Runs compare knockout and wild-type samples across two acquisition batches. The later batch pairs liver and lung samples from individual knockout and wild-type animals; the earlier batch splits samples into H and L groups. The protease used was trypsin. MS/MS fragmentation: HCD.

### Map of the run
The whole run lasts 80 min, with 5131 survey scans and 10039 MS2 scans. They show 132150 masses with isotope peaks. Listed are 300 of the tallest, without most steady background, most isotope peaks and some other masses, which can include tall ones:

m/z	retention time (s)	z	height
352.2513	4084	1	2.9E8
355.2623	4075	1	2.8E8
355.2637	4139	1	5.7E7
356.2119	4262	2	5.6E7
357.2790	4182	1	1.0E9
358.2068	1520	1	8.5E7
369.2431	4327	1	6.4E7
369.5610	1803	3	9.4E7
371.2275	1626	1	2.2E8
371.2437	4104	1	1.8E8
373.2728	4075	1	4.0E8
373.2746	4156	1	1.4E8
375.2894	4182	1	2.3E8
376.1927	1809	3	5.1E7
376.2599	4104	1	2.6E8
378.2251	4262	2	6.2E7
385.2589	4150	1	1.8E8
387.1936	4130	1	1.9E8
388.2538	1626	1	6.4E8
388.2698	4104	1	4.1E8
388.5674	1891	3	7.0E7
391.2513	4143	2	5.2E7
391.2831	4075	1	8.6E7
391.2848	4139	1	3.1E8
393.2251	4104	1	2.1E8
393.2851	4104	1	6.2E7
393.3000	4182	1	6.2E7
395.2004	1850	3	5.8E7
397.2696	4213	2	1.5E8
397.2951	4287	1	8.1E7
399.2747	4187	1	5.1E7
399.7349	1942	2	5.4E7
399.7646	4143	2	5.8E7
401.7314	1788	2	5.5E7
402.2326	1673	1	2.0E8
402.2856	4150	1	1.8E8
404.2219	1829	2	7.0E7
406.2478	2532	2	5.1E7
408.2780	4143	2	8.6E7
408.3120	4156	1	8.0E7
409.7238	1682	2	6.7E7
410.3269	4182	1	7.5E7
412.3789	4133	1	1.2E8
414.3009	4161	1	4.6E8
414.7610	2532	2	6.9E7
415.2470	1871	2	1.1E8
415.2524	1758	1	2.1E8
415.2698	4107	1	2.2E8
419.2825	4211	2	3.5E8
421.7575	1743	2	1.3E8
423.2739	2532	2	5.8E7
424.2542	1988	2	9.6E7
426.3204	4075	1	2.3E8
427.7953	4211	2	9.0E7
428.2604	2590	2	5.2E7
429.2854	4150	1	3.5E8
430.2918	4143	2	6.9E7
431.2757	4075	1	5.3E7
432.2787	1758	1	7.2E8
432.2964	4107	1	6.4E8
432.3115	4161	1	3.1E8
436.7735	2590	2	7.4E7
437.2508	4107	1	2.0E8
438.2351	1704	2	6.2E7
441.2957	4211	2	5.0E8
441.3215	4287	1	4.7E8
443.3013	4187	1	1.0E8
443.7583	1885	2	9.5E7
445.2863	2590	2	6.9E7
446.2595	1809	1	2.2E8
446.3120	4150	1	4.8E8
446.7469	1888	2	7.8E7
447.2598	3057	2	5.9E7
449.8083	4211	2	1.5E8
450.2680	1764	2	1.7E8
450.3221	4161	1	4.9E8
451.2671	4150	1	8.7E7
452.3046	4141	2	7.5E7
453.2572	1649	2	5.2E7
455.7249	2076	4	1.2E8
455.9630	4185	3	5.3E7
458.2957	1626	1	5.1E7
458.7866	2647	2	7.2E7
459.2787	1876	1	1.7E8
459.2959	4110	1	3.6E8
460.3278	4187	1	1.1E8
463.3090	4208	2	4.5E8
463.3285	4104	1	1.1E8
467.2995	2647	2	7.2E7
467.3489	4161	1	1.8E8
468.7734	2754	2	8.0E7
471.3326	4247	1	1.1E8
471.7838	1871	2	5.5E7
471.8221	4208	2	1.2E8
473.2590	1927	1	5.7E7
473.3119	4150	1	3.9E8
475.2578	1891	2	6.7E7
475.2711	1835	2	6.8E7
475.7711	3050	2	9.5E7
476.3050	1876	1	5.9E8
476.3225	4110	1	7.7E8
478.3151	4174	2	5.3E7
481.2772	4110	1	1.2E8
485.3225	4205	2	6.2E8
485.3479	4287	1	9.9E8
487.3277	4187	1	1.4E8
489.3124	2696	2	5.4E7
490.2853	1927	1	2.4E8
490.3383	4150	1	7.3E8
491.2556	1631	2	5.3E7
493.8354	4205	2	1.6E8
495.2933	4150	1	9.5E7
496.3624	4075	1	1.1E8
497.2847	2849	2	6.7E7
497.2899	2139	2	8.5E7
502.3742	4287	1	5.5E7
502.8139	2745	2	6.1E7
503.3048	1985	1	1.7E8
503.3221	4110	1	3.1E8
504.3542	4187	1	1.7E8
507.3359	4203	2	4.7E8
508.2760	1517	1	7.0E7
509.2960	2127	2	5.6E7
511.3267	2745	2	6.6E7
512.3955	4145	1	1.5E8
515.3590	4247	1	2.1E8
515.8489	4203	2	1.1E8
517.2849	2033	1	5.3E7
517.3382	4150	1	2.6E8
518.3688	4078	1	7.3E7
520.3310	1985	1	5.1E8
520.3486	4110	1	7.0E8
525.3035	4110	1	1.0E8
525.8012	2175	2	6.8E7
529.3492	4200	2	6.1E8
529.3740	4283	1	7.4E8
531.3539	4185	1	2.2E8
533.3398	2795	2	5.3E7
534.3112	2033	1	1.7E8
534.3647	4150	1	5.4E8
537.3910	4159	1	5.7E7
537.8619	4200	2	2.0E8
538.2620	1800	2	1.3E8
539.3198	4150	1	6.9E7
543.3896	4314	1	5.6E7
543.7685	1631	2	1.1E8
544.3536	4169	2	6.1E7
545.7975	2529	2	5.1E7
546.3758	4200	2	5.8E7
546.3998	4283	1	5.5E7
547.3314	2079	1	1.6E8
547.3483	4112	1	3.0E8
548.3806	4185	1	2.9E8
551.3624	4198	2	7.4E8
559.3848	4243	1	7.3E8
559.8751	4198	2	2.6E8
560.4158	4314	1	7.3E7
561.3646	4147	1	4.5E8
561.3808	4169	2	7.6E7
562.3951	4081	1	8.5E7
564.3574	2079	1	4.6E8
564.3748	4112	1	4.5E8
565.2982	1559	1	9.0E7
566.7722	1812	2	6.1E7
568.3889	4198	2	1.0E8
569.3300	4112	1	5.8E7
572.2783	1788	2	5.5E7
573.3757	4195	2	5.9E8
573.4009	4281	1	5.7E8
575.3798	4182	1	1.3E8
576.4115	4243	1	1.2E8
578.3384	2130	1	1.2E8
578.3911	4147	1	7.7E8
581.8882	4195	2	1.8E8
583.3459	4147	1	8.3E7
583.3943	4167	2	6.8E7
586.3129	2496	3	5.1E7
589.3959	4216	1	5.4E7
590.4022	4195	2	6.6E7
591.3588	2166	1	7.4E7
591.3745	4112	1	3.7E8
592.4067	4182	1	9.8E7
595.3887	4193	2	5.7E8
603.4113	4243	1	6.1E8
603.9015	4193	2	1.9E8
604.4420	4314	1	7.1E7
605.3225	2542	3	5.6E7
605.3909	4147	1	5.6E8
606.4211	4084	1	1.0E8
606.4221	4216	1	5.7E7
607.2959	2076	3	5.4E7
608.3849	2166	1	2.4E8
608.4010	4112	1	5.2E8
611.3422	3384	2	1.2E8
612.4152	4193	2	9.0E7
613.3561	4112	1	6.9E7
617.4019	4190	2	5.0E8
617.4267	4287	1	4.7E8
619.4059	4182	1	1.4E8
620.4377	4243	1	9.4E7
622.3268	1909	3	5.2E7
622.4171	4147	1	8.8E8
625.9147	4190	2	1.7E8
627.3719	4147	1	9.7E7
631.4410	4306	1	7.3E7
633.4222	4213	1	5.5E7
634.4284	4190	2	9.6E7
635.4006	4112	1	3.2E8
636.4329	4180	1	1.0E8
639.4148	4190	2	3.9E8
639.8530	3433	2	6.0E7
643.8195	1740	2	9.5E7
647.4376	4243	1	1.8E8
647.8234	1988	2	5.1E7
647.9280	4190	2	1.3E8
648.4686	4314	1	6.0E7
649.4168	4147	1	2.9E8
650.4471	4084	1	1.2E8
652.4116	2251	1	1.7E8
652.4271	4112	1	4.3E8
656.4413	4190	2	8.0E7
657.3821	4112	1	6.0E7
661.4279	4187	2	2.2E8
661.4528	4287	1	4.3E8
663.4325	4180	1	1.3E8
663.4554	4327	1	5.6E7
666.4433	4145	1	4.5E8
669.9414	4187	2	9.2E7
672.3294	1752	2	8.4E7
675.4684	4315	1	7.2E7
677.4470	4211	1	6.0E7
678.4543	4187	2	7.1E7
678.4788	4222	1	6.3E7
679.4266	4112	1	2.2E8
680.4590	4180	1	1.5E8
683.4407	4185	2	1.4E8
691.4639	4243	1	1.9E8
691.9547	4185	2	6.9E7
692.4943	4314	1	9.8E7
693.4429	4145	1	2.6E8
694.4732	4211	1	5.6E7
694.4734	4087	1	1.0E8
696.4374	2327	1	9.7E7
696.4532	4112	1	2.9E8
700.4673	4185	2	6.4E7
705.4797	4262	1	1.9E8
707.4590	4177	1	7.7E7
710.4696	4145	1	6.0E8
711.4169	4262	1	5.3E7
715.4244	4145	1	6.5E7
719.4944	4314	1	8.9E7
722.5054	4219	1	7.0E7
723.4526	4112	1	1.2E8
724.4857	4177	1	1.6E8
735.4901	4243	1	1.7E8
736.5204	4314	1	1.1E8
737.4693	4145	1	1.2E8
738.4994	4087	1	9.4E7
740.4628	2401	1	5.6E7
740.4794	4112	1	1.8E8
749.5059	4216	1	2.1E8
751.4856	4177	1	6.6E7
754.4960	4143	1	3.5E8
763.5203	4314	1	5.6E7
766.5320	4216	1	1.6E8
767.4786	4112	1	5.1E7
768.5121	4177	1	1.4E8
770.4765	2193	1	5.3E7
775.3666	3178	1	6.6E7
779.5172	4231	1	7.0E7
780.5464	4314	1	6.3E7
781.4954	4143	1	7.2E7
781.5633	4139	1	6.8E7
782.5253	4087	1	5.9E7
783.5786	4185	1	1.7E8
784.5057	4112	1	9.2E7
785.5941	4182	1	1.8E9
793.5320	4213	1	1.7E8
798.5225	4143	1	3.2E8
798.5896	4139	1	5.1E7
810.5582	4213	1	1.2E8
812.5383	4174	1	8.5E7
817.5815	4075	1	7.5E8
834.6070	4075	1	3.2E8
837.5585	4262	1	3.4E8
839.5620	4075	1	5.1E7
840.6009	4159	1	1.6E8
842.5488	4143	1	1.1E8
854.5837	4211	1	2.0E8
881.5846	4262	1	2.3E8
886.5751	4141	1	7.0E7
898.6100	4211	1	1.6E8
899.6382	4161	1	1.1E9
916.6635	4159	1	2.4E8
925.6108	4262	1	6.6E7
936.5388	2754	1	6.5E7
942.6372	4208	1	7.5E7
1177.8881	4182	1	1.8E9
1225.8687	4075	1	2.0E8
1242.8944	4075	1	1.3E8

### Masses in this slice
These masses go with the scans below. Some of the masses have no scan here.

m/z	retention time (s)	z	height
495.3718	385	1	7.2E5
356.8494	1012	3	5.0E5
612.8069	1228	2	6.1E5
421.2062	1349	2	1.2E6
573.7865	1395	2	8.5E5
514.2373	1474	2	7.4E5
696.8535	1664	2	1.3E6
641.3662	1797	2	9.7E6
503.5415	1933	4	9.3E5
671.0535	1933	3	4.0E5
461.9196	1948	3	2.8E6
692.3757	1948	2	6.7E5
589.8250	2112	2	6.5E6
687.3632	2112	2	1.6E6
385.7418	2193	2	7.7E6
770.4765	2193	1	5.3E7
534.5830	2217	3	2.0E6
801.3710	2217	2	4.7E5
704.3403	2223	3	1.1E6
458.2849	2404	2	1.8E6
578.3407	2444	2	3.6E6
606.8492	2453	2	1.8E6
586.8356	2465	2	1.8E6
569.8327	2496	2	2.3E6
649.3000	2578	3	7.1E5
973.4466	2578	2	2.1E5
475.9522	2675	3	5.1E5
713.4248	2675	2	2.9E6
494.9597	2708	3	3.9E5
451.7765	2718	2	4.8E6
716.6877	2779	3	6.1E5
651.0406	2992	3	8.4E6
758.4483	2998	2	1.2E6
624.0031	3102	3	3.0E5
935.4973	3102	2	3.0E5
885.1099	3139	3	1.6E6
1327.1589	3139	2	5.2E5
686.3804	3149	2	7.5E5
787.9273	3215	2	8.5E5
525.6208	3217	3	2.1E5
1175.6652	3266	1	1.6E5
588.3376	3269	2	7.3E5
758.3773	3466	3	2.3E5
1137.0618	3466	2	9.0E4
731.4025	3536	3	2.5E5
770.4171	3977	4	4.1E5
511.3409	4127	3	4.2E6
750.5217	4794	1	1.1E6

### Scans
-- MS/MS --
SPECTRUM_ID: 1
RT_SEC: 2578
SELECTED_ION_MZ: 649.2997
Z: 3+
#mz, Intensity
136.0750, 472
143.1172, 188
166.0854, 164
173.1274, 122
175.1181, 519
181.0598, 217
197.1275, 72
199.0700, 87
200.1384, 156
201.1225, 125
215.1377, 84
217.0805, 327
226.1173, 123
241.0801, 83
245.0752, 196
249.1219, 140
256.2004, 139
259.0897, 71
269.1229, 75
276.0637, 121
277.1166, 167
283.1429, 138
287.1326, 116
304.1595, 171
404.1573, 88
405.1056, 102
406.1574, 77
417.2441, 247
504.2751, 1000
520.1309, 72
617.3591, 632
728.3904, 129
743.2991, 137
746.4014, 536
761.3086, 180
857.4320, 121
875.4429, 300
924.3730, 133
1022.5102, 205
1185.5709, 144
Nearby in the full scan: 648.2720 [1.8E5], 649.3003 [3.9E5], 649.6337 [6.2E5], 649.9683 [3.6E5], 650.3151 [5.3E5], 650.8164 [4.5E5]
Proposed sequence: DEC[Carbamidomethyl]DKLYFEELSLER (high)
Explained peaks: imm(Y) (136.0750), internal-LS-CO (173.1274), y1 (175.1181), internal-LS (201.1225), a2 (217.0805), internal-EE-H2O (241.0801), b2 (245.0752), internal-FE-CO (249.1219), internal-EE (259.0897), internal-C[Carbamidomethyl]D (276.0637), internal-FE (277.1166), y2-NH3 (287.1326), y2 (304.1595), internal-C[Carbamidomethyl]DK (404.1573), b3 (405.1056), internal-FEE (406.1574), y3 (417.2441), y4 (504.2751), b4 (520.1309), y5 (617.3591), y6-H2O (728.3904), b6-H2O (743.2991), y6 (746.4014), b6 (761.3086), y7-H2O (857.4320), y7 (875.4429), b7 (924.3730), y8 (1022.5102), y9 (1185.5709)

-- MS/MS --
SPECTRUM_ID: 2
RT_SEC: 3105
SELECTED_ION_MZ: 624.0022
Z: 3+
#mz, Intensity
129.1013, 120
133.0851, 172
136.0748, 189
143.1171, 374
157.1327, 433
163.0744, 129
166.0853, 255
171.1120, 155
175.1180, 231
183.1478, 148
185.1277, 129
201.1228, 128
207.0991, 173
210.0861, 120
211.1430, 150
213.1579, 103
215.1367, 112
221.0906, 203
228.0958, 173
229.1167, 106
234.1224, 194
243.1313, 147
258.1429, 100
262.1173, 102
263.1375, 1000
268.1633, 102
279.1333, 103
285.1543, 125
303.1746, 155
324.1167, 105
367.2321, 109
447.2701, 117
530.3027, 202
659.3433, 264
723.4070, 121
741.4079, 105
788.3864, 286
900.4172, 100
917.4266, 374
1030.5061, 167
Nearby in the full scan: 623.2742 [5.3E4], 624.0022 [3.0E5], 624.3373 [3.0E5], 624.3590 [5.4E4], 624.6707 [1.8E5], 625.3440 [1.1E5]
Proposed sequence: AIGSAVLEVIEEENLQR (high)
Explained peaks: a2 (157.1327), y1 (175.1180), b2 (185.1277), internal-IGS (258.1429), y2 (303.1746), y4 (530.3027), y5 (659.3433), b8-H2O (723.4070), b8 (741.4079), y6 (788.3864), y7 (917.4266), y8 (1030.5061)

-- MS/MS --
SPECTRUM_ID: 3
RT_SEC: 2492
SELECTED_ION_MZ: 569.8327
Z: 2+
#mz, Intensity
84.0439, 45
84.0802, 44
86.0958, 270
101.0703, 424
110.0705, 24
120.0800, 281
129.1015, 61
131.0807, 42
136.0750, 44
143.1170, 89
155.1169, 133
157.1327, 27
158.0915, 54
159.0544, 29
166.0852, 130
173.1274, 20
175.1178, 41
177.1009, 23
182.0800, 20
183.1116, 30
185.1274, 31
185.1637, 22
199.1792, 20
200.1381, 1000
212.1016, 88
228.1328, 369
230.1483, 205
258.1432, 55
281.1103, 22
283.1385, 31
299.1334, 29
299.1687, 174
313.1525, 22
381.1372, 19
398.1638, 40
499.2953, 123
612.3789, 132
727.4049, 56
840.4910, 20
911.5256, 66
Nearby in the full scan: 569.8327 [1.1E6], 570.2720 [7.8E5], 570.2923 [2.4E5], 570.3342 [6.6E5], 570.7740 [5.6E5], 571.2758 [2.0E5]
Proposed sequence: [Carbamidomethyl]-AVAIDLPGLGR (medium)
Explained peaks: imm(L/I) (86.0958), a1 (101.0703), internal-AI-CO (157.1327), y1-NH3 (158.0915), y1 (175.1178), internal-AI (185.1274), a2 (200.1381), b2 (228.1328), b3 (299.1687), y5 (499.2953), y6 (612.3789), y7 (727.4049), y8 (840.4910), y9 (911.5256)

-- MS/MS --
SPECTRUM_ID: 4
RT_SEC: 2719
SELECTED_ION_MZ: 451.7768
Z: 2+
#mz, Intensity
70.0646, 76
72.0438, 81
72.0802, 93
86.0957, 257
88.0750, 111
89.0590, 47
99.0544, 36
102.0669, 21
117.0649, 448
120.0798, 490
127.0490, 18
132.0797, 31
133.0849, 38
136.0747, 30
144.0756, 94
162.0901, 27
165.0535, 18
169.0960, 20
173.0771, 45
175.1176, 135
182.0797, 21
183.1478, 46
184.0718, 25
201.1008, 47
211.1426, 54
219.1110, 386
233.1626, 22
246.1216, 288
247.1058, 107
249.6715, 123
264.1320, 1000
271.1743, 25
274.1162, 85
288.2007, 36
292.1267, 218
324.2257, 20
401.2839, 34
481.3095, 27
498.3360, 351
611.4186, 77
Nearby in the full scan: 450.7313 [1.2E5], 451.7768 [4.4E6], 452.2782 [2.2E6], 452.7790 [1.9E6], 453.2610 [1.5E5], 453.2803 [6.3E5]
Proposed sequence: [Carbamidomethyl]-SFLPLLR (medium)
Explained peaks: imm(P) (70.0646), imm(L/I) (86.0957), a1 (117.0649), imm(F) (120.0798), y1 (175.1176), internal-LP-CO (183.1478), internal-LP (211.1426), y4 2+ (249.6715), a2 (264.1320), y2-NH3 (271.1743), b2-H2O (274.1162), y2 (288.2007), b2 (292.1267), internal-LPL (324.2257), y3 (401.2839), y4-NH3 (481.3095), y4 (498.3360), y5 (611.4186)

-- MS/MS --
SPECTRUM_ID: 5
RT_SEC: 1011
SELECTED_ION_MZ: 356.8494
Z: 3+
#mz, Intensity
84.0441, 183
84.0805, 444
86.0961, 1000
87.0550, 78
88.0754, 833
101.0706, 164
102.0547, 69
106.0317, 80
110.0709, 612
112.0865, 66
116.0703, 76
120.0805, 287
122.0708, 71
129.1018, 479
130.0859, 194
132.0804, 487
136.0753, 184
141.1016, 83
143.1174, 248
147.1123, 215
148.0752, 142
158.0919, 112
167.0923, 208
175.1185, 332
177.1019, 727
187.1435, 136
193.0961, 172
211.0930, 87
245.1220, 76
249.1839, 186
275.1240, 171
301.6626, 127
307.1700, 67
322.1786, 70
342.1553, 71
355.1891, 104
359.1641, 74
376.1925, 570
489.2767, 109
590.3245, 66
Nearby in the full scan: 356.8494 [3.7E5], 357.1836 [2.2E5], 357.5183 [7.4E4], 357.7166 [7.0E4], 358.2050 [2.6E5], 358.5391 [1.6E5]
Proposed sequence: FH[Carbamidomethyl]HTIGGSR (low) or [Carbamidomethyl]-FHHTIGGSR (very low)
Explained peaks under the best match: imm(L/I) (86.0961), imm(H) (110.0709), imm(R-NH3) (112.0865), imm(F) (120.0805), y1-NH3 (158.0919), y1 (175.1185), y2-NH3 (245.1220), b2 (342.1553), y7-H2O 2+ (355.1891), y4-NH3 (359.1641), y4 (376.1925), y5 (489.2767), y6 (590.3245)

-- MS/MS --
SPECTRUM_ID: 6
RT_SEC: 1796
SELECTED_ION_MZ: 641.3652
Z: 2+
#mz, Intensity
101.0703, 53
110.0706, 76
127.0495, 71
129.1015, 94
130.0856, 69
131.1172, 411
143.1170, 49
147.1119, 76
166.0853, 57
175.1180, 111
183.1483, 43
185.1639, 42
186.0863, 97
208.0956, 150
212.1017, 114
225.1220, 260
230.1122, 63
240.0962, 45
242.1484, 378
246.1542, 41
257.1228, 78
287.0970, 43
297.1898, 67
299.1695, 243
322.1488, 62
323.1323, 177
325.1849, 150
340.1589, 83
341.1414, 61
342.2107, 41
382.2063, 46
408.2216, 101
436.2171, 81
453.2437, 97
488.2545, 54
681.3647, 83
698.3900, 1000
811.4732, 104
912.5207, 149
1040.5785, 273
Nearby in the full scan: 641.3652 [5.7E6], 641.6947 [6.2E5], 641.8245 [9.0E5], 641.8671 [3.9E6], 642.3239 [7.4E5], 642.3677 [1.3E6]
Proposed sequence: IQGATIPINQAR (high)
Explained peaks: imm(Q) (101.0703), y1 (175.1180), internal-QG (186.0863), internal-GAT-H2O (212.1017), b2-NH3 (225.1220), internal-GAT (230.1122), b2 (242.1484), y2 (246.1542), internal-QGA (257.1228), b3 (299.1695), internal-PIN (325.1849), b5-H2O (453.2437), y4 (488.2545), y6-NH3 (681.3647), y6 (698.3900), y7 (811.4732), y8 (912.5207), y10 (1040.5785)

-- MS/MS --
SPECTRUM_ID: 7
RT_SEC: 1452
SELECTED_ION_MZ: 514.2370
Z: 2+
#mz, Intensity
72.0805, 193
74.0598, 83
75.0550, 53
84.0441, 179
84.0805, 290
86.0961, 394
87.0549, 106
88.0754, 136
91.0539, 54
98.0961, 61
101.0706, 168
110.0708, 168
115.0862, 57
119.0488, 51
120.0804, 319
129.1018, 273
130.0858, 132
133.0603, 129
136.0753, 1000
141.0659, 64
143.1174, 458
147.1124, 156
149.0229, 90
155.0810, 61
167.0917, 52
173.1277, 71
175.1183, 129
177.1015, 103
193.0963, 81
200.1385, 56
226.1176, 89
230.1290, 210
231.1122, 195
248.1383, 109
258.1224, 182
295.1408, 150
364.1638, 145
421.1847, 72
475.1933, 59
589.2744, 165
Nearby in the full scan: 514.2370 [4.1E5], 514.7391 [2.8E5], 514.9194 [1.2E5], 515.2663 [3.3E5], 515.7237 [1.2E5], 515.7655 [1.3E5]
Proposed sequence: QFYPQGC[Carbamidomethyl]K (very low)
Explained peaks: imm(Q-NH3) (84.0441), imm(K-NH3) (84.0805), a1 (101.0706), imm(F) (120.0804), y1-H2O (129.1018), y1-NH3 (130.0858), imm(Y) (136.0753), y1 (147.1124), internal-PQ (226.1176), a2 (248.1383), b2-H2O (258.1224), y5 2+ (295.1408), y3 (364.1638), b3-H2O (421.1847), y4-NH3 (475.1933), y5 (589.2744)

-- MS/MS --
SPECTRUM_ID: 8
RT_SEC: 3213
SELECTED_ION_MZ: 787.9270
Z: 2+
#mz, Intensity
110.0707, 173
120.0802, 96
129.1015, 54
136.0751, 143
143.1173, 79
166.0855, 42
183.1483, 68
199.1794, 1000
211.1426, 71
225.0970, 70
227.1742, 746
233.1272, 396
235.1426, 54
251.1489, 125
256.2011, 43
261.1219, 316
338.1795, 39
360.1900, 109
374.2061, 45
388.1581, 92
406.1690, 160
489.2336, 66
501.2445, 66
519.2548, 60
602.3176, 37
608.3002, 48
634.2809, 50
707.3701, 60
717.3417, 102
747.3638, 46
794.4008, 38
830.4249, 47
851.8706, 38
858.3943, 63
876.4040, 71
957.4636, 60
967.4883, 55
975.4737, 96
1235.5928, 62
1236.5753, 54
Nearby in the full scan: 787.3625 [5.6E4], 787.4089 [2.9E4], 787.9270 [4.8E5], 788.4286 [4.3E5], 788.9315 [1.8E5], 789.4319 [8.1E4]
Proposed sequence: LILPYVELDLHSY (high)
Explained peaks: imm(H) (110.0707), imm(Y) (136.0751), internal-LP-CO (183.1483), a2 (199.1794), internal-LP (211.1426), internal-HS (225.0970), b2 (227.1742), internal-PY-CO (233.1272), internal-LH (251.1489), internal-PY (261.1219), internal-LHS (338.1795), internal-PYV (360.1900), internal-LPY (374.2061), y3-H2O (388.1581), y3 (406.1690), internal-PYVE (489.2336), y4-H2O (501.2445), y4 (519.2548), internal-PYVEL (602.3176), y5 (634.2809), internal-PYVELD (717.3417), y6 (747.3638), y7-H2O (858.3943), y7 (876.4040), y8-H2O (957.4636), y8 (975.4737), y10 (1235.5928)

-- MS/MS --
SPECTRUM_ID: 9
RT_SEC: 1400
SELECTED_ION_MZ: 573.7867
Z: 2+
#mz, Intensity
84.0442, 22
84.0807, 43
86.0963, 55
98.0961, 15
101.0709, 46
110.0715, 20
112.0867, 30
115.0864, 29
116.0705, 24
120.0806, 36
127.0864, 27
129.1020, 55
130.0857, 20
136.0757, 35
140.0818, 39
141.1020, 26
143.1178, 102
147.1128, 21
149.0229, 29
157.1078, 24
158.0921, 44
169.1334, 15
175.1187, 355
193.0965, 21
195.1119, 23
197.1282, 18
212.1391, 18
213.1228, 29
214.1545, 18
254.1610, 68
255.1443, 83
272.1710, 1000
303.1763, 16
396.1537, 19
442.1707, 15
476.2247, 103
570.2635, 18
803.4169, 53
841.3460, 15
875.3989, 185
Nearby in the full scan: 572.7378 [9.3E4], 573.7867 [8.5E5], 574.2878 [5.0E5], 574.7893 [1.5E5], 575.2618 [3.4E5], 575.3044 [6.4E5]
Proposed sequence: RFD[Carbamidomethyl]GVQDPR (very low) or [Carbamidomethyl]-RFDGVQDPR (very low) or RFDGVQD[Carbamidomethyl]PR (very low)
Explained peaks under the best match: imm(Q-NH3) (84.0442), imm(Q) (101.0709), imm(R-NH3) (112.0867), imm(F) (120.0806), y1-H2O (157.1078), y1-NH3 (158.0921), y1 (175.1187), y2-H2O (254.1610), y2-NH3 (255.1443), y2 (272.1710), b3 (476.2247), b7 (875.3989)

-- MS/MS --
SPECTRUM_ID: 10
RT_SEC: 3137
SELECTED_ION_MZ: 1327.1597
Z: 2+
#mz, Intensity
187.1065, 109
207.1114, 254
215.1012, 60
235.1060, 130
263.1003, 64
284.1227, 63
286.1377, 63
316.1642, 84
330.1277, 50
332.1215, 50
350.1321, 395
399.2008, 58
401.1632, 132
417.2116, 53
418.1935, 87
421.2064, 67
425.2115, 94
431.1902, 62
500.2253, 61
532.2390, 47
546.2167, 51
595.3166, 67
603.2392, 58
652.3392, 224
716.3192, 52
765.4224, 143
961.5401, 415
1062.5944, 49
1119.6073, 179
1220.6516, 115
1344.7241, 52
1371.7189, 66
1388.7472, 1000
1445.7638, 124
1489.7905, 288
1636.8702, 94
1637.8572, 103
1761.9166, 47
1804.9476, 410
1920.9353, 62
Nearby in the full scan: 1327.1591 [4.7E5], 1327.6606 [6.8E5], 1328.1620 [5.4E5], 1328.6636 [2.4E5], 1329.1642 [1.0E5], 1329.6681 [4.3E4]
Proposed sequence: SFDVDGLDPAFTPATGTPVLGGLSYR (high)
Explained peaks: internal-DV-CO (187.1065), a2 (207.1114), internal-DV (215.1012), b2 (235.1060), internal-FD (263.1003), internal-DPA (284.1227), internal-DGL (286.1377), internal-PAF (316.1642), internal-DVD (330.1277), b3-H2O (332.1215), b3 (350.1321), internal-DGLD (401.1632), internal-PAFT (417.2116), internal-GLSY (421.2064), y3 (425.2115), b4-H2O (431.1902), b5-H2O (546.2167), y5 (595.3166), b6-H2O (603.2392), y6 (652.3392), b7-H2O (716.3192), y7 (765.4224), y9 (961.5401), y10 (1062.5944), y11 (1119.6073), y12 (1220.6516), y14-NH3 (1371.7189), y14 (1388.7472), y15 (1489.7905), y16 (1636.8702), y18 (1804.9476)

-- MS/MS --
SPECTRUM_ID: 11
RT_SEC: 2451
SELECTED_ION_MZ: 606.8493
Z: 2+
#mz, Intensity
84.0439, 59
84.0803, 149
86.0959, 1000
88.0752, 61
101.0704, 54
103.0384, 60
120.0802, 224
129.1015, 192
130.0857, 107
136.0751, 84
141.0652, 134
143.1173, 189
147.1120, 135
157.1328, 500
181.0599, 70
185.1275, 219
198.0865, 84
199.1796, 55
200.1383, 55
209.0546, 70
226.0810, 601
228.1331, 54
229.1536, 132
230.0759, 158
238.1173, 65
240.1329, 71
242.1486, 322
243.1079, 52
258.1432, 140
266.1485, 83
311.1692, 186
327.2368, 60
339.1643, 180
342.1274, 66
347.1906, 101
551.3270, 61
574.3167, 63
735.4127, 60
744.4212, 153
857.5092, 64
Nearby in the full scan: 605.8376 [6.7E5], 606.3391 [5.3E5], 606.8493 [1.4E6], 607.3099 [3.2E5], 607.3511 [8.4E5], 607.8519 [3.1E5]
Proposed sequence: [Carbamidomethyl]-QGLLGINIAEK (low)
Explained peaks: imm(E-H2O) (84.0439), imm(K-NH3) (84.0803), imm(L/I) (86.0959), imm(Q) (101.0704), y1-H2O (129.1015), y1-NH3 (130.0857), y1 (147.1120), internal-IA-CO (157.1328), internal-IA (185.1275), internal-IN-CO (200.1383), b2-NH3 (226.0810), internal-IN (228.1331), b2 (243.1079), y2-H2O (258.1432), b3-NH3 (339.1643), y3 (347.1906), y5 (574.3167), b7-H2O (735.4127), y7 (744.4212), y8 (857.5092)

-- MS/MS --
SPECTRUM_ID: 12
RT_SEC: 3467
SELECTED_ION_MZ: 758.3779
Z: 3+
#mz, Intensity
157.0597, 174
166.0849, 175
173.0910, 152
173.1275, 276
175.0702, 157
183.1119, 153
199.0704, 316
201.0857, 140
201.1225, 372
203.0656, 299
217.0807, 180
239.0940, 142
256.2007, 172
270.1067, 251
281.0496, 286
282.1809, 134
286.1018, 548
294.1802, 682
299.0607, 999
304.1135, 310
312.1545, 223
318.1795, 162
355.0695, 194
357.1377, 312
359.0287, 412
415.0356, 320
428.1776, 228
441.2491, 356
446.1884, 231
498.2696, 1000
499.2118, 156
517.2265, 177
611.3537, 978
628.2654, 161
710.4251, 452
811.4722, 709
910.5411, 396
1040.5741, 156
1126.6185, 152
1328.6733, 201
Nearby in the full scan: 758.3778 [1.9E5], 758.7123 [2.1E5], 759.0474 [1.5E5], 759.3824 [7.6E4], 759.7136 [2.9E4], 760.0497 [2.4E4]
Proposed sequence: SDTAAAESLVDSSEVTVIGFFK (high)
Explained peaks: internal-TA (173.0910), internal-SL-CO (173.1275), a2 (175.0702), internal-SL-H2O (183.1119), internal-DT-H2O (199.0704), internal-AE (201.0857), internal-SL (201.1225), b2 (203.0656), internal-DT (217.0807), b3-H2O (286.1018), y2 (294.1802), b3 (304.1135), internal-IGF (318.1795), b4-H2O (357.1377), b5-H2O (428.1776), y3 (441.2491), b5 (446.1884), y4 (498.2696), b6-H2O (499.2118), b6 (517.2265), y5 (611.3537), b7-H2O (628.2654), y6 (710.4251), y7 (811.4722), y8 (910.5411), y10 (1126.6185), y12 (1328.6733)

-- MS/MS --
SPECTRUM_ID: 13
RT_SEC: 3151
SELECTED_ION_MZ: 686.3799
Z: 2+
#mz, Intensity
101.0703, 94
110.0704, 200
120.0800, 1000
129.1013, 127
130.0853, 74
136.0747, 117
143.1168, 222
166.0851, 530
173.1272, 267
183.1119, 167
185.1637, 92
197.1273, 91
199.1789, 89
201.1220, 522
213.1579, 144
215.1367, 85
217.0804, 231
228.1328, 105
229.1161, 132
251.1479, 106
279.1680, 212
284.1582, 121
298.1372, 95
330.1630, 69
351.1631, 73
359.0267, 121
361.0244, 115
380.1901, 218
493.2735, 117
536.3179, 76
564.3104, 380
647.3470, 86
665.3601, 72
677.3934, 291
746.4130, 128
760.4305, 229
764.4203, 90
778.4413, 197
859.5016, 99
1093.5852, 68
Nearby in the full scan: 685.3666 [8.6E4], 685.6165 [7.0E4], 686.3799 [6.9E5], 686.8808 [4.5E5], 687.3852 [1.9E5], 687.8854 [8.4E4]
Proposed sequence: LEHLAITVTDLF (high)
Explained peaks: imm(H) (110.0704), imm(F) (120.0800), y1 (166.0851), internal-TV-CO (173.1272), internal-TV-H2O (183.1119), internal-TV (201.1220), a2 (215.1367), internal-TD (217.0804), internal-DL (229.1161), internal-HL (251.1479), y2 (279.1680), internal-TDL (330.1630), b3 (380.1901), b4 (493.2735), a5 (536.3179), b5 (564.3104), b6 (677.3934), b7-H2O (760.4305), b7 (778.4413), b8-H2O (859.5016), b10 (1093.5852)

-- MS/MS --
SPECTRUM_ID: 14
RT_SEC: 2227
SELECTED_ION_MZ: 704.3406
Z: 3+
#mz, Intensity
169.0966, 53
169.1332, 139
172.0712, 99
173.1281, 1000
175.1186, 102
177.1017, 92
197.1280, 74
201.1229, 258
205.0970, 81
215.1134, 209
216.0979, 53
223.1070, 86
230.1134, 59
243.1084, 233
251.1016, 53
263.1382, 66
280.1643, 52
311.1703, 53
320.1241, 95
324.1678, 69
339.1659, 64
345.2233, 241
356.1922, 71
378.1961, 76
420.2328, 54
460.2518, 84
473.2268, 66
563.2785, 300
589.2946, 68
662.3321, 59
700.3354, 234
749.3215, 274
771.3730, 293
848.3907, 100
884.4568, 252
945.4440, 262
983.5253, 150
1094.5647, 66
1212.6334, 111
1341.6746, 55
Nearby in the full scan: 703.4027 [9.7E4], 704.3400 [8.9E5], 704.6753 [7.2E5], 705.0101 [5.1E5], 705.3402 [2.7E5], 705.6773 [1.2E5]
Proposed sequence: SLFGDSYETQVIAHGQGSSK (fairly high)
Explained peaks: a2 (173.1281), internal-FG-CO (177.1017), b2 (201.1229), internal-FG (205.0970), internal-SY-CO (223.1070), internal-TQ (230.1134), internal-GQG (243.1084), internal-SY (251.1016), internal-FGD (320.1241), y4 (378.1961), y6 (563.2785), y13-H2O 2+ (662.3321), y7 (700.3354), y8 (771.3730), y9 (884.4568), y10 (983.5253), y11-NH3 (1094.5647), y12 (1212.6334), y13 (1341.6746)

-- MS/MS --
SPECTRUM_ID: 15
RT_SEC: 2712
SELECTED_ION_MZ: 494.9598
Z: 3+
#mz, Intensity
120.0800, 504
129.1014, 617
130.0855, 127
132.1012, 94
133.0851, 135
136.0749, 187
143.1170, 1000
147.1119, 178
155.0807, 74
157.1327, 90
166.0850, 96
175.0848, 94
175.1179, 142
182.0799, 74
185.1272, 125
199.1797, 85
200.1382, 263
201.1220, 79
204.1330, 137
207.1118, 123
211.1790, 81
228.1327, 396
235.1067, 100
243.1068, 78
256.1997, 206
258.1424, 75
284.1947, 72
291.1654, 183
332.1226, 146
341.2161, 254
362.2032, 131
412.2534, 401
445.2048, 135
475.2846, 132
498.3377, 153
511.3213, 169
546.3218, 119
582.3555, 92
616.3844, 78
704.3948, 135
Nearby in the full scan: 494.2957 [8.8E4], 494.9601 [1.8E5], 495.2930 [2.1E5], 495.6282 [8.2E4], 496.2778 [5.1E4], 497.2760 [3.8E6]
Proposed sequence: [Carbamidomethyl]-VAIAVAINQAIASGK (medium)
Explained peaks: a1 (129.1014), y1-NH3 (130.0855), y1 (147.1119), internal-AI-CO (157.1327), internal-AI (185.1272), a2 (200.1382), y2 (204.1330), b2 (228.1327), internal-NQ (243.1068), internal-IAV (284.1947), y3 (291.1654), b3 (341.2161), y4 (362.2032), b4 (412.2534), y5 (475.2846), b5 (511.3213), y6 (546.3218), b6 (582.3555)

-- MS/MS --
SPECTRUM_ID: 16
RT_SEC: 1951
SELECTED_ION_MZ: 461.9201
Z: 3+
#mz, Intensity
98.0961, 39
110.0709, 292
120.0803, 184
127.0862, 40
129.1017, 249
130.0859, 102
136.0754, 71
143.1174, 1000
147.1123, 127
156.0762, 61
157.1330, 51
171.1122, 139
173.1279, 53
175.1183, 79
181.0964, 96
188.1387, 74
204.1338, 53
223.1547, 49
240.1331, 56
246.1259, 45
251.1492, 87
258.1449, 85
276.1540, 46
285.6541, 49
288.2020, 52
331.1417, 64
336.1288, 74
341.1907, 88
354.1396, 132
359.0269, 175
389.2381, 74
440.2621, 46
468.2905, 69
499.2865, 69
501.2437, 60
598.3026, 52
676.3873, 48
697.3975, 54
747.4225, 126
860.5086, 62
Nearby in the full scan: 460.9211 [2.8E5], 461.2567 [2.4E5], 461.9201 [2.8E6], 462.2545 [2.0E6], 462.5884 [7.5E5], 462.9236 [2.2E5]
Proposed sequence: AVTDHLATSVLEK (high)
Explained peaks: imm(H) (110.0709), y1-H2O (129.1017), y1-NH3 (130.0859), a2 (143.1174), y1 (147.1123), b2 (171.1122), internal-HL-CO (223.1547), internal-HL (251.1492), y2-H2O (258.1449), y2 (276.1540), internal-TDH-H2O (336.1288), internal-TDH (354.1396), y3 (389.2381), y9 2+ (499.2865), y6 (676.3873), y7 (747.4225), y8 (860.5086)

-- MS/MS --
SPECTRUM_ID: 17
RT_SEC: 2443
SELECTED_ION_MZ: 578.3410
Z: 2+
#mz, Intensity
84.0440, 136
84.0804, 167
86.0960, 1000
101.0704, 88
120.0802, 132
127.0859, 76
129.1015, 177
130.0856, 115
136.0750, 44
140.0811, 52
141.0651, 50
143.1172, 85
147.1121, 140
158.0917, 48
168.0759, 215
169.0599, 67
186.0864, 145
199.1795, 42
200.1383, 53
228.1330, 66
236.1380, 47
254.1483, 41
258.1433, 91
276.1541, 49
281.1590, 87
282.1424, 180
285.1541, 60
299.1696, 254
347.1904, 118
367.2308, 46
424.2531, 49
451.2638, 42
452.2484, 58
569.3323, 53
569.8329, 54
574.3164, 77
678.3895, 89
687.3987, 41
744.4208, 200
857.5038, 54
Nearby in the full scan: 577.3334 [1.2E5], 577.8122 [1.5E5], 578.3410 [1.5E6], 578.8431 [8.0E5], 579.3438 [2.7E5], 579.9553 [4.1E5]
Proposed sequence: QGLLGINIAEK (high)
Explained peaks: imm(E-H2O) (84.0440), imm(K-NH3) (84.0804), imm(L/I) (86.0960), a1 (101.0704), y1-H2O (129.1015), y1-NH3 (130.0856), y1 (147.1121), a2 (158.0917), b2-H2O (168.0759), b2-NH3 (169.0599), b2 (186.0864), internal-IN-CO (200.1383), internal-IN (228.1330), y2-H2O (258.1433), y2 (276.1541), b3-H2O (281.1590), b3-NH3 (282.1424), internal-GIN (285.1541), b3 (299.1696), y3 (347.1904), b5-H2O (451.2638), b5-NH3 (452.2484), p-H2O 2+ (569.3323), p-H2O 2+ isotope (569.8329), y5 (574.3164), b7-H2O (678.3895), y6 (687.3987), y7 (744.4208), y8 (857.5038)

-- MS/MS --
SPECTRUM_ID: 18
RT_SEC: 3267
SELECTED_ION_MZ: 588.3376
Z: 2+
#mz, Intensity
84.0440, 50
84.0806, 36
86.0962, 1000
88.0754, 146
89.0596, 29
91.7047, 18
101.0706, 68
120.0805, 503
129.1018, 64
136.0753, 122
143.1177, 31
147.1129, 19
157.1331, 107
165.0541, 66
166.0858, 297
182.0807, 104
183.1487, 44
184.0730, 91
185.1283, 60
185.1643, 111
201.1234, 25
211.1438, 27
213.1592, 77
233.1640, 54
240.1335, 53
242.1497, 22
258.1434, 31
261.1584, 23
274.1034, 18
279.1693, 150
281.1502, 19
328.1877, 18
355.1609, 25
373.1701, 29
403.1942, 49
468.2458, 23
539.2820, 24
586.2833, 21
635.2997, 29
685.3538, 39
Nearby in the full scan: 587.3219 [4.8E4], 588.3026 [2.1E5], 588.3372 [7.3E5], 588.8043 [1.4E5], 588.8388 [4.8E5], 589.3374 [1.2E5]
Proposed sequence: ALQSADVIVLF (high)
Explained peaks: imm(Q-NH3) (84.0440), imm(L/I) (86.0962), imm(Q) (101.0706), imm(F) (120.0805), a2 (157.1331), y1 (166.0858), b2 (185.1283), internal-VI-CO (185.1643), internal-VI (213.1592), internal-LQ (242.1497), y2-H2O (261.1584), internal-SAD (274.1034), y2 (279.1693), internal-DVI (328.1877), internal-SADV (373.1701), b6 (586.2833), b7 (685.3538)

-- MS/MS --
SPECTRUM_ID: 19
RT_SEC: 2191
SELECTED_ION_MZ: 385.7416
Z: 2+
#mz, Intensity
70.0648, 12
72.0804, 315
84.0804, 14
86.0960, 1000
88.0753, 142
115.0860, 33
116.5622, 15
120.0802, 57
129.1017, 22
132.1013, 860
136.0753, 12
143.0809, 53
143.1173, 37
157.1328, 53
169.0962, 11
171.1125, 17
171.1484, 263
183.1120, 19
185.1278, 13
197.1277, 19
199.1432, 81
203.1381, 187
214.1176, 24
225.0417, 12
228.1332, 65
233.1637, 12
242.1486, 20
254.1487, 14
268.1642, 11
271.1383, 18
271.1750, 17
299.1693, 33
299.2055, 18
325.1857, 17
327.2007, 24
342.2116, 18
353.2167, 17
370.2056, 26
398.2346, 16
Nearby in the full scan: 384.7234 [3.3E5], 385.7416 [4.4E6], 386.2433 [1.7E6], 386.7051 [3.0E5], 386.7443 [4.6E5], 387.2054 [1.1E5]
Proposed sequence: VVAGVAAAL (fairly high)
Explained peaks: imm(V) (72.0804), imm(L/I) (86.0960), internal-AA-CO (115.0860), y1 (132.1013), internal-AA (143.0809), internal-VA-CO (143.1173), internal-VA (171.1125), a2 (171.1484), y2-H2O (185.1278), b2 (199.1432), y2 (203.1381), internal-AAA (214.1176), internal-VAG (228.1332), internal-VAA (242.1486), internal-AGVA (299.1693), a4 (299.2055), b4 (327.2007)

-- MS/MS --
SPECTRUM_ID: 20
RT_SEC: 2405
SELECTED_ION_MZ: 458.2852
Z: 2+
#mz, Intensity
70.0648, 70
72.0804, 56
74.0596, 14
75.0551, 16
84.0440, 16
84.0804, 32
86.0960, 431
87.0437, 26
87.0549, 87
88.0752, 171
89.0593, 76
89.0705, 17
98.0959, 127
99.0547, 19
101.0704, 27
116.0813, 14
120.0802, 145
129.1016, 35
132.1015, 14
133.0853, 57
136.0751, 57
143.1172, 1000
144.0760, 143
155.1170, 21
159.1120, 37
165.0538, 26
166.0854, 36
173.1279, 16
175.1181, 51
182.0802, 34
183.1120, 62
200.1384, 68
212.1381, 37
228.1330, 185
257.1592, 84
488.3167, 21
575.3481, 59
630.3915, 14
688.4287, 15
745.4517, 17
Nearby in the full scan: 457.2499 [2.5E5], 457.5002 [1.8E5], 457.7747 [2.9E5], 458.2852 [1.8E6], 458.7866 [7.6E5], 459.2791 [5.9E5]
Proposed sequence: [Carbamidomethyl]-LGISSLIR (medium)
Explained peaks: imm(L/I) (86.0960), a1 (143.1172), y1 (175.1181), a2 (200.1384), b2 (228.1330), y4 (488.3167), y5 (575.3481), y6 (688.4287), y7 (745.4517)

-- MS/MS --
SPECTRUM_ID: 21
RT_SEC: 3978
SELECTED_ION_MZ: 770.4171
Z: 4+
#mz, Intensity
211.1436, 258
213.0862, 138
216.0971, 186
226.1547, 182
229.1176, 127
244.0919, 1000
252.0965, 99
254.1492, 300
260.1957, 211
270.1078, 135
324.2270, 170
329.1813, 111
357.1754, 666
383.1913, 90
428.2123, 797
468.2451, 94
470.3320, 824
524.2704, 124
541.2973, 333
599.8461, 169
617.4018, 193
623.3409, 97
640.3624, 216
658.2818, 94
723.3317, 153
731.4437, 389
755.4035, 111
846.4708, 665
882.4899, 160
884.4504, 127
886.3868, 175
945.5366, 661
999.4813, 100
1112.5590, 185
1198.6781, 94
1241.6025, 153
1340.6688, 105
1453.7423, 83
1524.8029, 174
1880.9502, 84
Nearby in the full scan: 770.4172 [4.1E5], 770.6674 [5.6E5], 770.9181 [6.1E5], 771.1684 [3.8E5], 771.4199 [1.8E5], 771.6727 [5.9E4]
Proposed sequence: [Carbamidomethyl]-ADIALVELLYHVEELDPGVVDNFPLLK (medium)
Explained peaks: internal-PL (211.1436), internal-DP (213.0862), a2 (216.0971), internal-DI (229.1176), b2 (244.0919), internal-PGV (254.1492), y2 (260.1957), internal-DPG (270.1078), internal-PLL (324.2270), a3 (329.1813), b3 (357.1754), internal-LDPG (383.1913), b4 (428.2123), internal-PGVVD (468.2451), y4 (470.3320), b5 (541.2973), y11 2+ (599.8461), y5 (617.4018), b6 (640.3624), y6 (731.4437), y7 (846.4708), b8 (882.4899), y8 (945.5366), y11 (1198.6781), b16 (1880.9502)

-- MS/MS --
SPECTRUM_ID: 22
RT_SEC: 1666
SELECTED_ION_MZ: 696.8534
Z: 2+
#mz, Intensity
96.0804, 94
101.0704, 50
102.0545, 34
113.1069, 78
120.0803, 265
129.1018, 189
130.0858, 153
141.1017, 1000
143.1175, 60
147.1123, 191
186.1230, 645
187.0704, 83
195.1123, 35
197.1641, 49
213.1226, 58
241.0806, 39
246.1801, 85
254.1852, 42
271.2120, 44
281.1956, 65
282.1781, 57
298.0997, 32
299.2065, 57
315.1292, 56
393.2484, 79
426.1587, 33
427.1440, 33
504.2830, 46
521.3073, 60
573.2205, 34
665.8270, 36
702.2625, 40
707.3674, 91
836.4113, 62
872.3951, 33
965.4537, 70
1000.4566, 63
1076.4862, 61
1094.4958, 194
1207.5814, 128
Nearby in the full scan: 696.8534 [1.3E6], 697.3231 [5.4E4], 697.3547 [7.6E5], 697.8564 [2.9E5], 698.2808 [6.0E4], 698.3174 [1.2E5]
Proposed sequence: [Carbamidomethyl]-KLEEEGEQFVK (fairly high)
Explained peaks: imm(Q) (101.0704), imm(E) (102.0545), imm(F) (120.0803), y1-H2O (129.1018), y1-NH3 (130.0858), y1 (147.1123), b1 (186.1230), internal-EG (187.0704), y2 (246.1801), a2 (271.2120), b2-H2O (281.1956), b2-NH3 (282.1781), b2 (299.2065), internal-GEQ (315.1292), y3 (393.2484), y4-NH3 (504.2830), y4 (521.3073), y6 (707.3674), y7 (836.4113), b7 (872.3951), y8 (965.4537), b8 (1000.4566), y9-H2O (1076.4862), y9 (1094.4958), y10 (1207.5814)

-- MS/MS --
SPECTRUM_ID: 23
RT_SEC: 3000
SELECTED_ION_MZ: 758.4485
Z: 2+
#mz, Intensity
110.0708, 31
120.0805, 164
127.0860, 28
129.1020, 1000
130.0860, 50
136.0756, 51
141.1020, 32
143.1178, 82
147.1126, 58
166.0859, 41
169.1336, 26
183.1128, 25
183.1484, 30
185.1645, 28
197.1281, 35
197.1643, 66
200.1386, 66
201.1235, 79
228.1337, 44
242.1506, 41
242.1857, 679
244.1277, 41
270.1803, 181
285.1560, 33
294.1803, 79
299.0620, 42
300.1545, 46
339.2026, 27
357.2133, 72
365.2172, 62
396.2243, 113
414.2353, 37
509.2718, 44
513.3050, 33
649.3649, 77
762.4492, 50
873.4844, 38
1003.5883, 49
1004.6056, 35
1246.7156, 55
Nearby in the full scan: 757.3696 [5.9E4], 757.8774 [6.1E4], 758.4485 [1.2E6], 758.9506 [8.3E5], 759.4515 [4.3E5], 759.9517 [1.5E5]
Proposed sequence: [Carbamidomethyl]-VISGVLQLGNIAFK (medium)
Explained peaks: imm(F) (120.0805), a1 (129.1020), y1-NH3 (130.0860), y1 (147.1126), internal-IS-H2O (183.1128), internal-NI-CO (200.1386), internal-IS (201.1235), internal-NI (228.1337), internal-LQ (242.1506), a2 (242.1857), internal-SGV (244.1277), b2 (270.1803), internal-LGN (285.1560), y2 (294.1803), b3-H2O (339.2026), b3 (357.2133), y3 (365.2172), b4-H2O (396.2243), b4 (414.2353), b5 (513.3050), y6 (649.3649), y7 (762.4492), y8-NH3 (873.4844), y9 (1003.5883), y12 (1246.7156)

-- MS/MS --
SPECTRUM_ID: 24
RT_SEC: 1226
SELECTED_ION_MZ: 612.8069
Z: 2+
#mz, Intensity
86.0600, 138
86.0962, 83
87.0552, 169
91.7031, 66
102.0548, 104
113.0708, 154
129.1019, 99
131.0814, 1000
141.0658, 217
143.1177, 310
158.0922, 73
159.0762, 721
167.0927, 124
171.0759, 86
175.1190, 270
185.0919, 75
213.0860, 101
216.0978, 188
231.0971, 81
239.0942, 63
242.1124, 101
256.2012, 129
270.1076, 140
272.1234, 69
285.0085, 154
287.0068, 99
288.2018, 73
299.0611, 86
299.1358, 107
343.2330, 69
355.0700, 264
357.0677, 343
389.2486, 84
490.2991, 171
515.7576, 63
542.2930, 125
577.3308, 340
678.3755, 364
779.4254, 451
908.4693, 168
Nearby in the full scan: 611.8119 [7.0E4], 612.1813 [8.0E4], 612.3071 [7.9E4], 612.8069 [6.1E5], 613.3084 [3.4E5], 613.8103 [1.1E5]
Proposed sequence: SAGTETTSTTLR (high)
Explained peaks: imm(L/I) (86.0962), imm(E) (102.0548), a2 (131.0814), b2-H2O (141.0658), y1-NH3 (158.0922), b2 (159.0762), y1 (175.1190), internal-TE-H2O (213.0860), b3 (216.0978), internal-TE (231.0971), y2 (288.2018), b4-H2O (299.1358), y3 (389.2486), y4 (490.2991), y5 (577.3308), y6 (678.3755), y7 (779.4254), y8 (908.4693)

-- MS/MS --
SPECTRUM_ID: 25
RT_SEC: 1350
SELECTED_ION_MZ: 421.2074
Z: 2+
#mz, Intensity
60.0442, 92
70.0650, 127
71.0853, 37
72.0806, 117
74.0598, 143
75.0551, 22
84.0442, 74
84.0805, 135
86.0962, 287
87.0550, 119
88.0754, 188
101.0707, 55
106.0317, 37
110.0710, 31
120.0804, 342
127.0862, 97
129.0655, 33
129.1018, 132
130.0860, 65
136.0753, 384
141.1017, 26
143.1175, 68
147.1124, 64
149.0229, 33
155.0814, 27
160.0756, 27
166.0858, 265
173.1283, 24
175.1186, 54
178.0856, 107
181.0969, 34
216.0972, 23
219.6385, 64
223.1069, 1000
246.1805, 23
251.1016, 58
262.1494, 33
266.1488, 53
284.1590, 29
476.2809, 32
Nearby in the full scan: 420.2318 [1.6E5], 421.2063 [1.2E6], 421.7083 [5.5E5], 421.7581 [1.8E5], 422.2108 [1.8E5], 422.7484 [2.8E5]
Proposed sequence: SYDTLSR (low)
Explained peaks: a1 (60.0442), imm(T) (74.0598), imm(L/I) (86.0962), imm(Y) (136.0753), y1 (175.1186), a2 (223.1069), b2 (251.1016), y2 (262.1494), y4 (476.2809)

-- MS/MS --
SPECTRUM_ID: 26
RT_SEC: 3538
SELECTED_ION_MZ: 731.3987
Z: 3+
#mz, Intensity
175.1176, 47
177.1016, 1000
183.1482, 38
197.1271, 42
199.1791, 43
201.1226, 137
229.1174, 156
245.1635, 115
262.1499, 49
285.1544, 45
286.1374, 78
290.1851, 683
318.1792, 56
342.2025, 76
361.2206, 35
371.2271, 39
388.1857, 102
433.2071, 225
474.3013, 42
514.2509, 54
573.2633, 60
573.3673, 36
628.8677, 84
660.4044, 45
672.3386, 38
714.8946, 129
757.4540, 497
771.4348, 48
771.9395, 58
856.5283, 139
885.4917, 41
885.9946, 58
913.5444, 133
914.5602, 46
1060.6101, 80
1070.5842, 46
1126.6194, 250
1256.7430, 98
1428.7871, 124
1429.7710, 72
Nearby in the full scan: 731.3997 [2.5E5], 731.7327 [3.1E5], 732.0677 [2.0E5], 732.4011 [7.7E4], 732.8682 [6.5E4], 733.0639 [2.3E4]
Proposed sequence: LFQDLMADVVFGVPSVIVSR (high)
Explained peaks: y1 (175.1176), y2 (262.1499), internal-ADV (286.1374), y3 (361.2206), y4 (474.3013), y5 (573.3673), y6 (660.4044), y7 (757.4540), y8 (856.5283), y9 (913.5444), y10 (1060.6101)

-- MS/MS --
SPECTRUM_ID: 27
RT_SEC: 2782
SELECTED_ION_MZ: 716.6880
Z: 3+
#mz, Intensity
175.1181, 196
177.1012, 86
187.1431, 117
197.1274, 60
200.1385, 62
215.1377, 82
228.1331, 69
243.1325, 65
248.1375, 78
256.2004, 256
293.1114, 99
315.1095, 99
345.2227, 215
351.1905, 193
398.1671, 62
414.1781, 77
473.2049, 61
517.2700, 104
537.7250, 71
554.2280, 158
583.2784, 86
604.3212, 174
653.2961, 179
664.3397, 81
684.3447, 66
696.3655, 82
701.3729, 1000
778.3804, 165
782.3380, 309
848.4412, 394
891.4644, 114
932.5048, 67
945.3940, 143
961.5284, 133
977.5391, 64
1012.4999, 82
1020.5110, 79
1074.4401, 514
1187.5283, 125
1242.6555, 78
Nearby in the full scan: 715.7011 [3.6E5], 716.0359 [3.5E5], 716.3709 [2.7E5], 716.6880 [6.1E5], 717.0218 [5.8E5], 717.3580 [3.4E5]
Proposed sequence: GSSH[Carbamidomethyl]QVEYEILFPGC[Carbamidomethyl]VLR (low) or [Carbamidomethyl]-GSSHQVEYEILFPGC[Carbamidomethyl]VLR (very low)
Explained peaks under the best match: y1 (175.1181), internal-QV-CO (200.1385), internal-EI-CO (215.1377), internal-QV (228.1331), internal-EI (243.1325), internal-EY (293.1114), internal-PGC[Carbamidomethyl] (315.1095), y6 2+ (351.1905), internal-PGC[Carbamidomethyl]V (414.1781), b8 2+ (473.2049), b9 2+ (537.7250), b5 (554.2280), y5 (604.3212), b6 (653.2961), y6-NH3 (684.3447), y6 (701.3729), b7 (782.3380), y7 (848.4412), b8 (945.3940), y8 (961.5284), b9 (1074.4401), b10 (1187.5283)

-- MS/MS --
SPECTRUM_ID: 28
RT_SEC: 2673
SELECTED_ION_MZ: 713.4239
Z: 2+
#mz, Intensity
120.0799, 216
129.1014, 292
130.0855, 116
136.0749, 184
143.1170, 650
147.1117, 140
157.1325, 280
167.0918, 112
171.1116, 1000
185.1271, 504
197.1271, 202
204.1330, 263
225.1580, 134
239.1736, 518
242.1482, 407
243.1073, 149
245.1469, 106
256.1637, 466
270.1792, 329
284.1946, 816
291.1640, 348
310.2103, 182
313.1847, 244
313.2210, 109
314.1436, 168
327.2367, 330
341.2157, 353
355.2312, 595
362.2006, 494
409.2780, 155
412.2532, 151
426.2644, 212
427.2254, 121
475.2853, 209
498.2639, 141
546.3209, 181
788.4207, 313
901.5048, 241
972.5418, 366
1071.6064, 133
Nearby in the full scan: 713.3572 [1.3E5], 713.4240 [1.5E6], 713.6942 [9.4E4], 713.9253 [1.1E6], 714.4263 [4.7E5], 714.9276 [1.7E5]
Proposed sequence: VAIAVAINQAIASGK (high)
Explained peaks: y1-H2O (129.1014), y1-NH3 (130.0855), a2 (143.1170), y1 (147.1117), internal-AI-CO (157.1325), b2 (171.1116), internal-AI (185.1271), y2 (204.1330), internal-AVA (242.1482), internal-NQ (243.1073), internal-AIA (256.1637), b3 (284.1946), y3 (291.1640), internal-QAI (313.1847), internal-NQA (314.1436), a4 (327.2367), b4 (355.2312), y4 (362.2006), internal-AINQ (427.2254), y5 (475.2853), y6 (546.3209), y8 (788.4207), y9 (901.5048), y10 (972.5418), y11 (1071.6064)

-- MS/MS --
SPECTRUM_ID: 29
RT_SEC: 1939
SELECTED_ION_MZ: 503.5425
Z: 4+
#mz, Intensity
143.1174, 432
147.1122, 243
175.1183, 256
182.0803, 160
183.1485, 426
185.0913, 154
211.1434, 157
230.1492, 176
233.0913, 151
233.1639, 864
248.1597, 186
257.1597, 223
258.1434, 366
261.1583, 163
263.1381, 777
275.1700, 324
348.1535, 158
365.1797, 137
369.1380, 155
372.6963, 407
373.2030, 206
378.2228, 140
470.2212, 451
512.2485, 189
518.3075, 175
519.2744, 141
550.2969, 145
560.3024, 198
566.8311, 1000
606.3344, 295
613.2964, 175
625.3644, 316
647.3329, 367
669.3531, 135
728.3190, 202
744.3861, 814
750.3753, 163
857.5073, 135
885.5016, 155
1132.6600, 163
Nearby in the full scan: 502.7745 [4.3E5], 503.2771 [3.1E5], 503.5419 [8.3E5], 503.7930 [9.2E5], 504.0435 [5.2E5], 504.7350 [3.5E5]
Proposed sequence: VAQGEALPIPGAHRPGLVTK (fairly high)
Explained peaks: a2 (143.1174), y1 (147.1122), y2-H2O (230.1492), y2 (248.1597), y11 3+ (378.2228), y10 2+ (518.3075), internal-PGAHR (519.2744), y11 2+ (566.8311), b7 (669.3531), y11 (1132.6600)

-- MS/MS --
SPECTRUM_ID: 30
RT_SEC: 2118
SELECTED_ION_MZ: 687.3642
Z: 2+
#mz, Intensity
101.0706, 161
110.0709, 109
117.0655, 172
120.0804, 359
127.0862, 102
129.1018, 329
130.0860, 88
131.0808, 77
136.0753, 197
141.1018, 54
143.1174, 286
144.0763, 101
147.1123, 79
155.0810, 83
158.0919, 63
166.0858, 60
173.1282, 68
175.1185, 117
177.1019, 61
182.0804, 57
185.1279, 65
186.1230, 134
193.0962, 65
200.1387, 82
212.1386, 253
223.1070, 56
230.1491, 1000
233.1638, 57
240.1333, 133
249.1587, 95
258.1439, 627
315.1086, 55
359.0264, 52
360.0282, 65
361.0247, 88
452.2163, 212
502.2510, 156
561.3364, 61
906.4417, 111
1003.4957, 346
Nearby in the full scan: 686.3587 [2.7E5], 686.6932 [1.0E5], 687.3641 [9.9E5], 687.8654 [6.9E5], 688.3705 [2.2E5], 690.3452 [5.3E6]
Proposed sequence: [Carbamidomethyl]-SLLPGC[Carbamidomethyl]QSVISR (very low)
Explained peaks: imm(Q) (101.0706), a1 (117.0655), internal-PG-CO (127.0862), internal-PG (155.0810), y1-NH3 (158.0919), y1 (175.1185), a2 (230.1491), b2-H2O (240.1333), b2 (258.1439), internal-PGC[Carbamidomethyl] (315.1086), y9 2+ (502.2510), y5 (561.3364), y8 (906.4417), y9 (1003.4957)

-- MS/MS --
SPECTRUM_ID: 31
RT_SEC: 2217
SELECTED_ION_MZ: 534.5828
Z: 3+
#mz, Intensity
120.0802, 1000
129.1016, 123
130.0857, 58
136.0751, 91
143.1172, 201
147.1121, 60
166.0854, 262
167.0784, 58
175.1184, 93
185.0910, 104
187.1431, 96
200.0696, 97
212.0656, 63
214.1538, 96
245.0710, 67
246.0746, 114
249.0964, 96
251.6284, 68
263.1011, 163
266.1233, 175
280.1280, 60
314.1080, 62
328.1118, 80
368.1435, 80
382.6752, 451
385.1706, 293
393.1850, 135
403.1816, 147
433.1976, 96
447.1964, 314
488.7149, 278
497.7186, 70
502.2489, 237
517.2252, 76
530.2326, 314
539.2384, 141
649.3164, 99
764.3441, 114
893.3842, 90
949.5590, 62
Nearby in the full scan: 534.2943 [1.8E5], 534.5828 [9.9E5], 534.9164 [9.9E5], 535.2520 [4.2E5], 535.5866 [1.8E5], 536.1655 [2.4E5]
Proposed sequence: HQHVFDETTLNNF (high)
Explained peaks: imm(F) (120.0802), y1 (166.0854), b2-NH3 (249.0964), b4 2+ (251.6284), y2-NH3 (263.1011), b2 (266.1233), y2 (280.1280), b6 2+ (382.6752), b3-H2O (385.1706), b3 (403.1816), b7 2+ (447.1964), b8-H2O 2+ (488.7149), b8 2+ (497.7186), b4 (502.2489), b9-H2O 2+ (539.2384), b5 (649.3164), b6 (764.3441), b7 (893.3842)

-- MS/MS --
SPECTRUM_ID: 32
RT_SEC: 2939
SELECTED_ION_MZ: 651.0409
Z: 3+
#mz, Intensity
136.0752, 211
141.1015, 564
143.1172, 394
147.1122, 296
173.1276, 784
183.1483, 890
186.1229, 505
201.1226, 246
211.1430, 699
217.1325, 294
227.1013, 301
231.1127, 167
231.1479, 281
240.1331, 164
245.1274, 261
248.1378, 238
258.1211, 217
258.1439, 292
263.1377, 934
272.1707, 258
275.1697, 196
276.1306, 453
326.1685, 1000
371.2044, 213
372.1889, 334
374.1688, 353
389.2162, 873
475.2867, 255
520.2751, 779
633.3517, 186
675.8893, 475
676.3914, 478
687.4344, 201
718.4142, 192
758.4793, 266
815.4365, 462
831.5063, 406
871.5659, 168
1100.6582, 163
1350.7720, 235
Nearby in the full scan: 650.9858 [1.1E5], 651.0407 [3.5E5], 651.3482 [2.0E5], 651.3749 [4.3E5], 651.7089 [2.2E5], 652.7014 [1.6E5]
Proposed sequence: unidentified

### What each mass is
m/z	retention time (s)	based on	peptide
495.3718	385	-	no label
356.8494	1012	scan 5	FH[Carbamidomethyl]HTIGGSR (only a guess)
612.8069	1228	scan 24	SAGTETTSTTLR
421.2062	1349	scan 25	SYDTLSR (only a guess)
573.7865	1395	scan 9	RFD[Carbamidomethyl]GVQDPR (only a guess)
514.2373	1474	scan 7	QFYPQGC[Carbamidomethyl]K (only a guess)
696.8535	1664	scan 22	[Carbamidomethyl]-KLEEEGEQFVK
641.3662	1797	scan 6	IQGATIPINQAR
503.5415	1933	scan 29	VAQGEALPIPGAHRPGLVTK
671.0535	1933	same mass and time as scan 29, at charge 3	VAQGEALPIPGAHRPGLVTK
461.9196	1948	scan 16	AVTDHLATSVLEK
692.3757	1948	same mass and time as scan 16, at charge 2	AVTDHLATSVLEK
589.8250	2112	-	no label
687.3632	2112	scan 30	[Carbamidomethyl]-SLLPGC[Carbamidomethyl]QSVISR (only a guess)
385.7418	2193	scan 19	VVAGVAAAL
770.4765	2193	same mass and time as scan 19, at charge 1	VVAGVAAAL
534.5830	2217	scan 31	HQHVFDETTLNNF
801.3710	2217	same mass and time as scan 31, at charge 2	HQHVFDETTLNNF
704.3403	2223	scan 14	SLFGDSYETQVIAHGQGSSK
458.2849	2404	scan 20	[Carbamidomethyl]-LGISSLIR (uncertain)
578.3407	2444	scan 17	QGLLGINIAEK
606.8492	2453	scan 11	[Carbamidomethyl]-QGLLGINIAEK (uncertain)
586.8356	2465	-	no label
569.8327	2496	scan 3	[Carbamidomethyl]-AVAIDLPGLGR (uncertain)
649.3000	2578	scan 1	DEC[Carbamidomethyl]DKLYFEELSLER
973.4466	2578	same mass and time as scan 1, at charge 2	DEC[Carbamidomethyl]DKLYFEELSLER
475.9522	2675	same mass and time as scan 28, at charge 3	VAIAVAINQAIASGK
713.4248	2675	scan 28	VAIAVAINQAIASGK
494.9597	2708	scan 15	[Carbamidomethyl]-VAIAVAINQAIASGK (uncertain)
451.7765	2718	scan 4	[Carbamidomethyl]-SFLPLLR (uncertain)
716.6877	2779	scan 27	GSSH[Carbamidomethyl]QVEYEILFPGC[Carbamidomethyl]VLR (uncertain)
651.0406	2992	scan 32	no label
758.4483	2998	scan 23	[Carbamidomethyl]-VISGVLQLGNIAFK (uncertain)
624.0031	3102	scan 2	AIGSAVLEVIEEENLQR
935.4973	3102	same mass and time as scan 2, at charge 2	AIGSAVLEVIEEENLQR
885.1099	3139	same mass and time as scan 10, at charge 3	SFDVDGLDPAFTPATGTPVLGGLSYR
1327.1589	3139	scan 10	SFDVDGLDPAFTPATGTPVLGGLSYR
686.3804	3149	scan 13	LEHLAITVTDLF
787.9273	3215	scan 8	LILPYVELDLHSY
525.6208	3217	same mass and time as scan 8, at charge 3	LILPYVELDLHSY
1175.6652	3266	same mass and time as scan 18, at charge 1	ALQSADVIVLF
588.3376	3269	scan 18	ALQSADVIVLF
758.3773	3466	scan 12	SDTAAAESLVDSSEVTVIGFFK
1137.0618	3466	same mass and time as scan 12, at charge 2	SDTAAAESLVDSSEVTVIGFFK
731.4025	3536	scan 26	LFQDLMADVVFGVPSVIVSR
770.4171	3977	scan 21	[Carbamidomethyl]-ADIALVELLYHVEELDPGVVDNFPLLK (uncertain)
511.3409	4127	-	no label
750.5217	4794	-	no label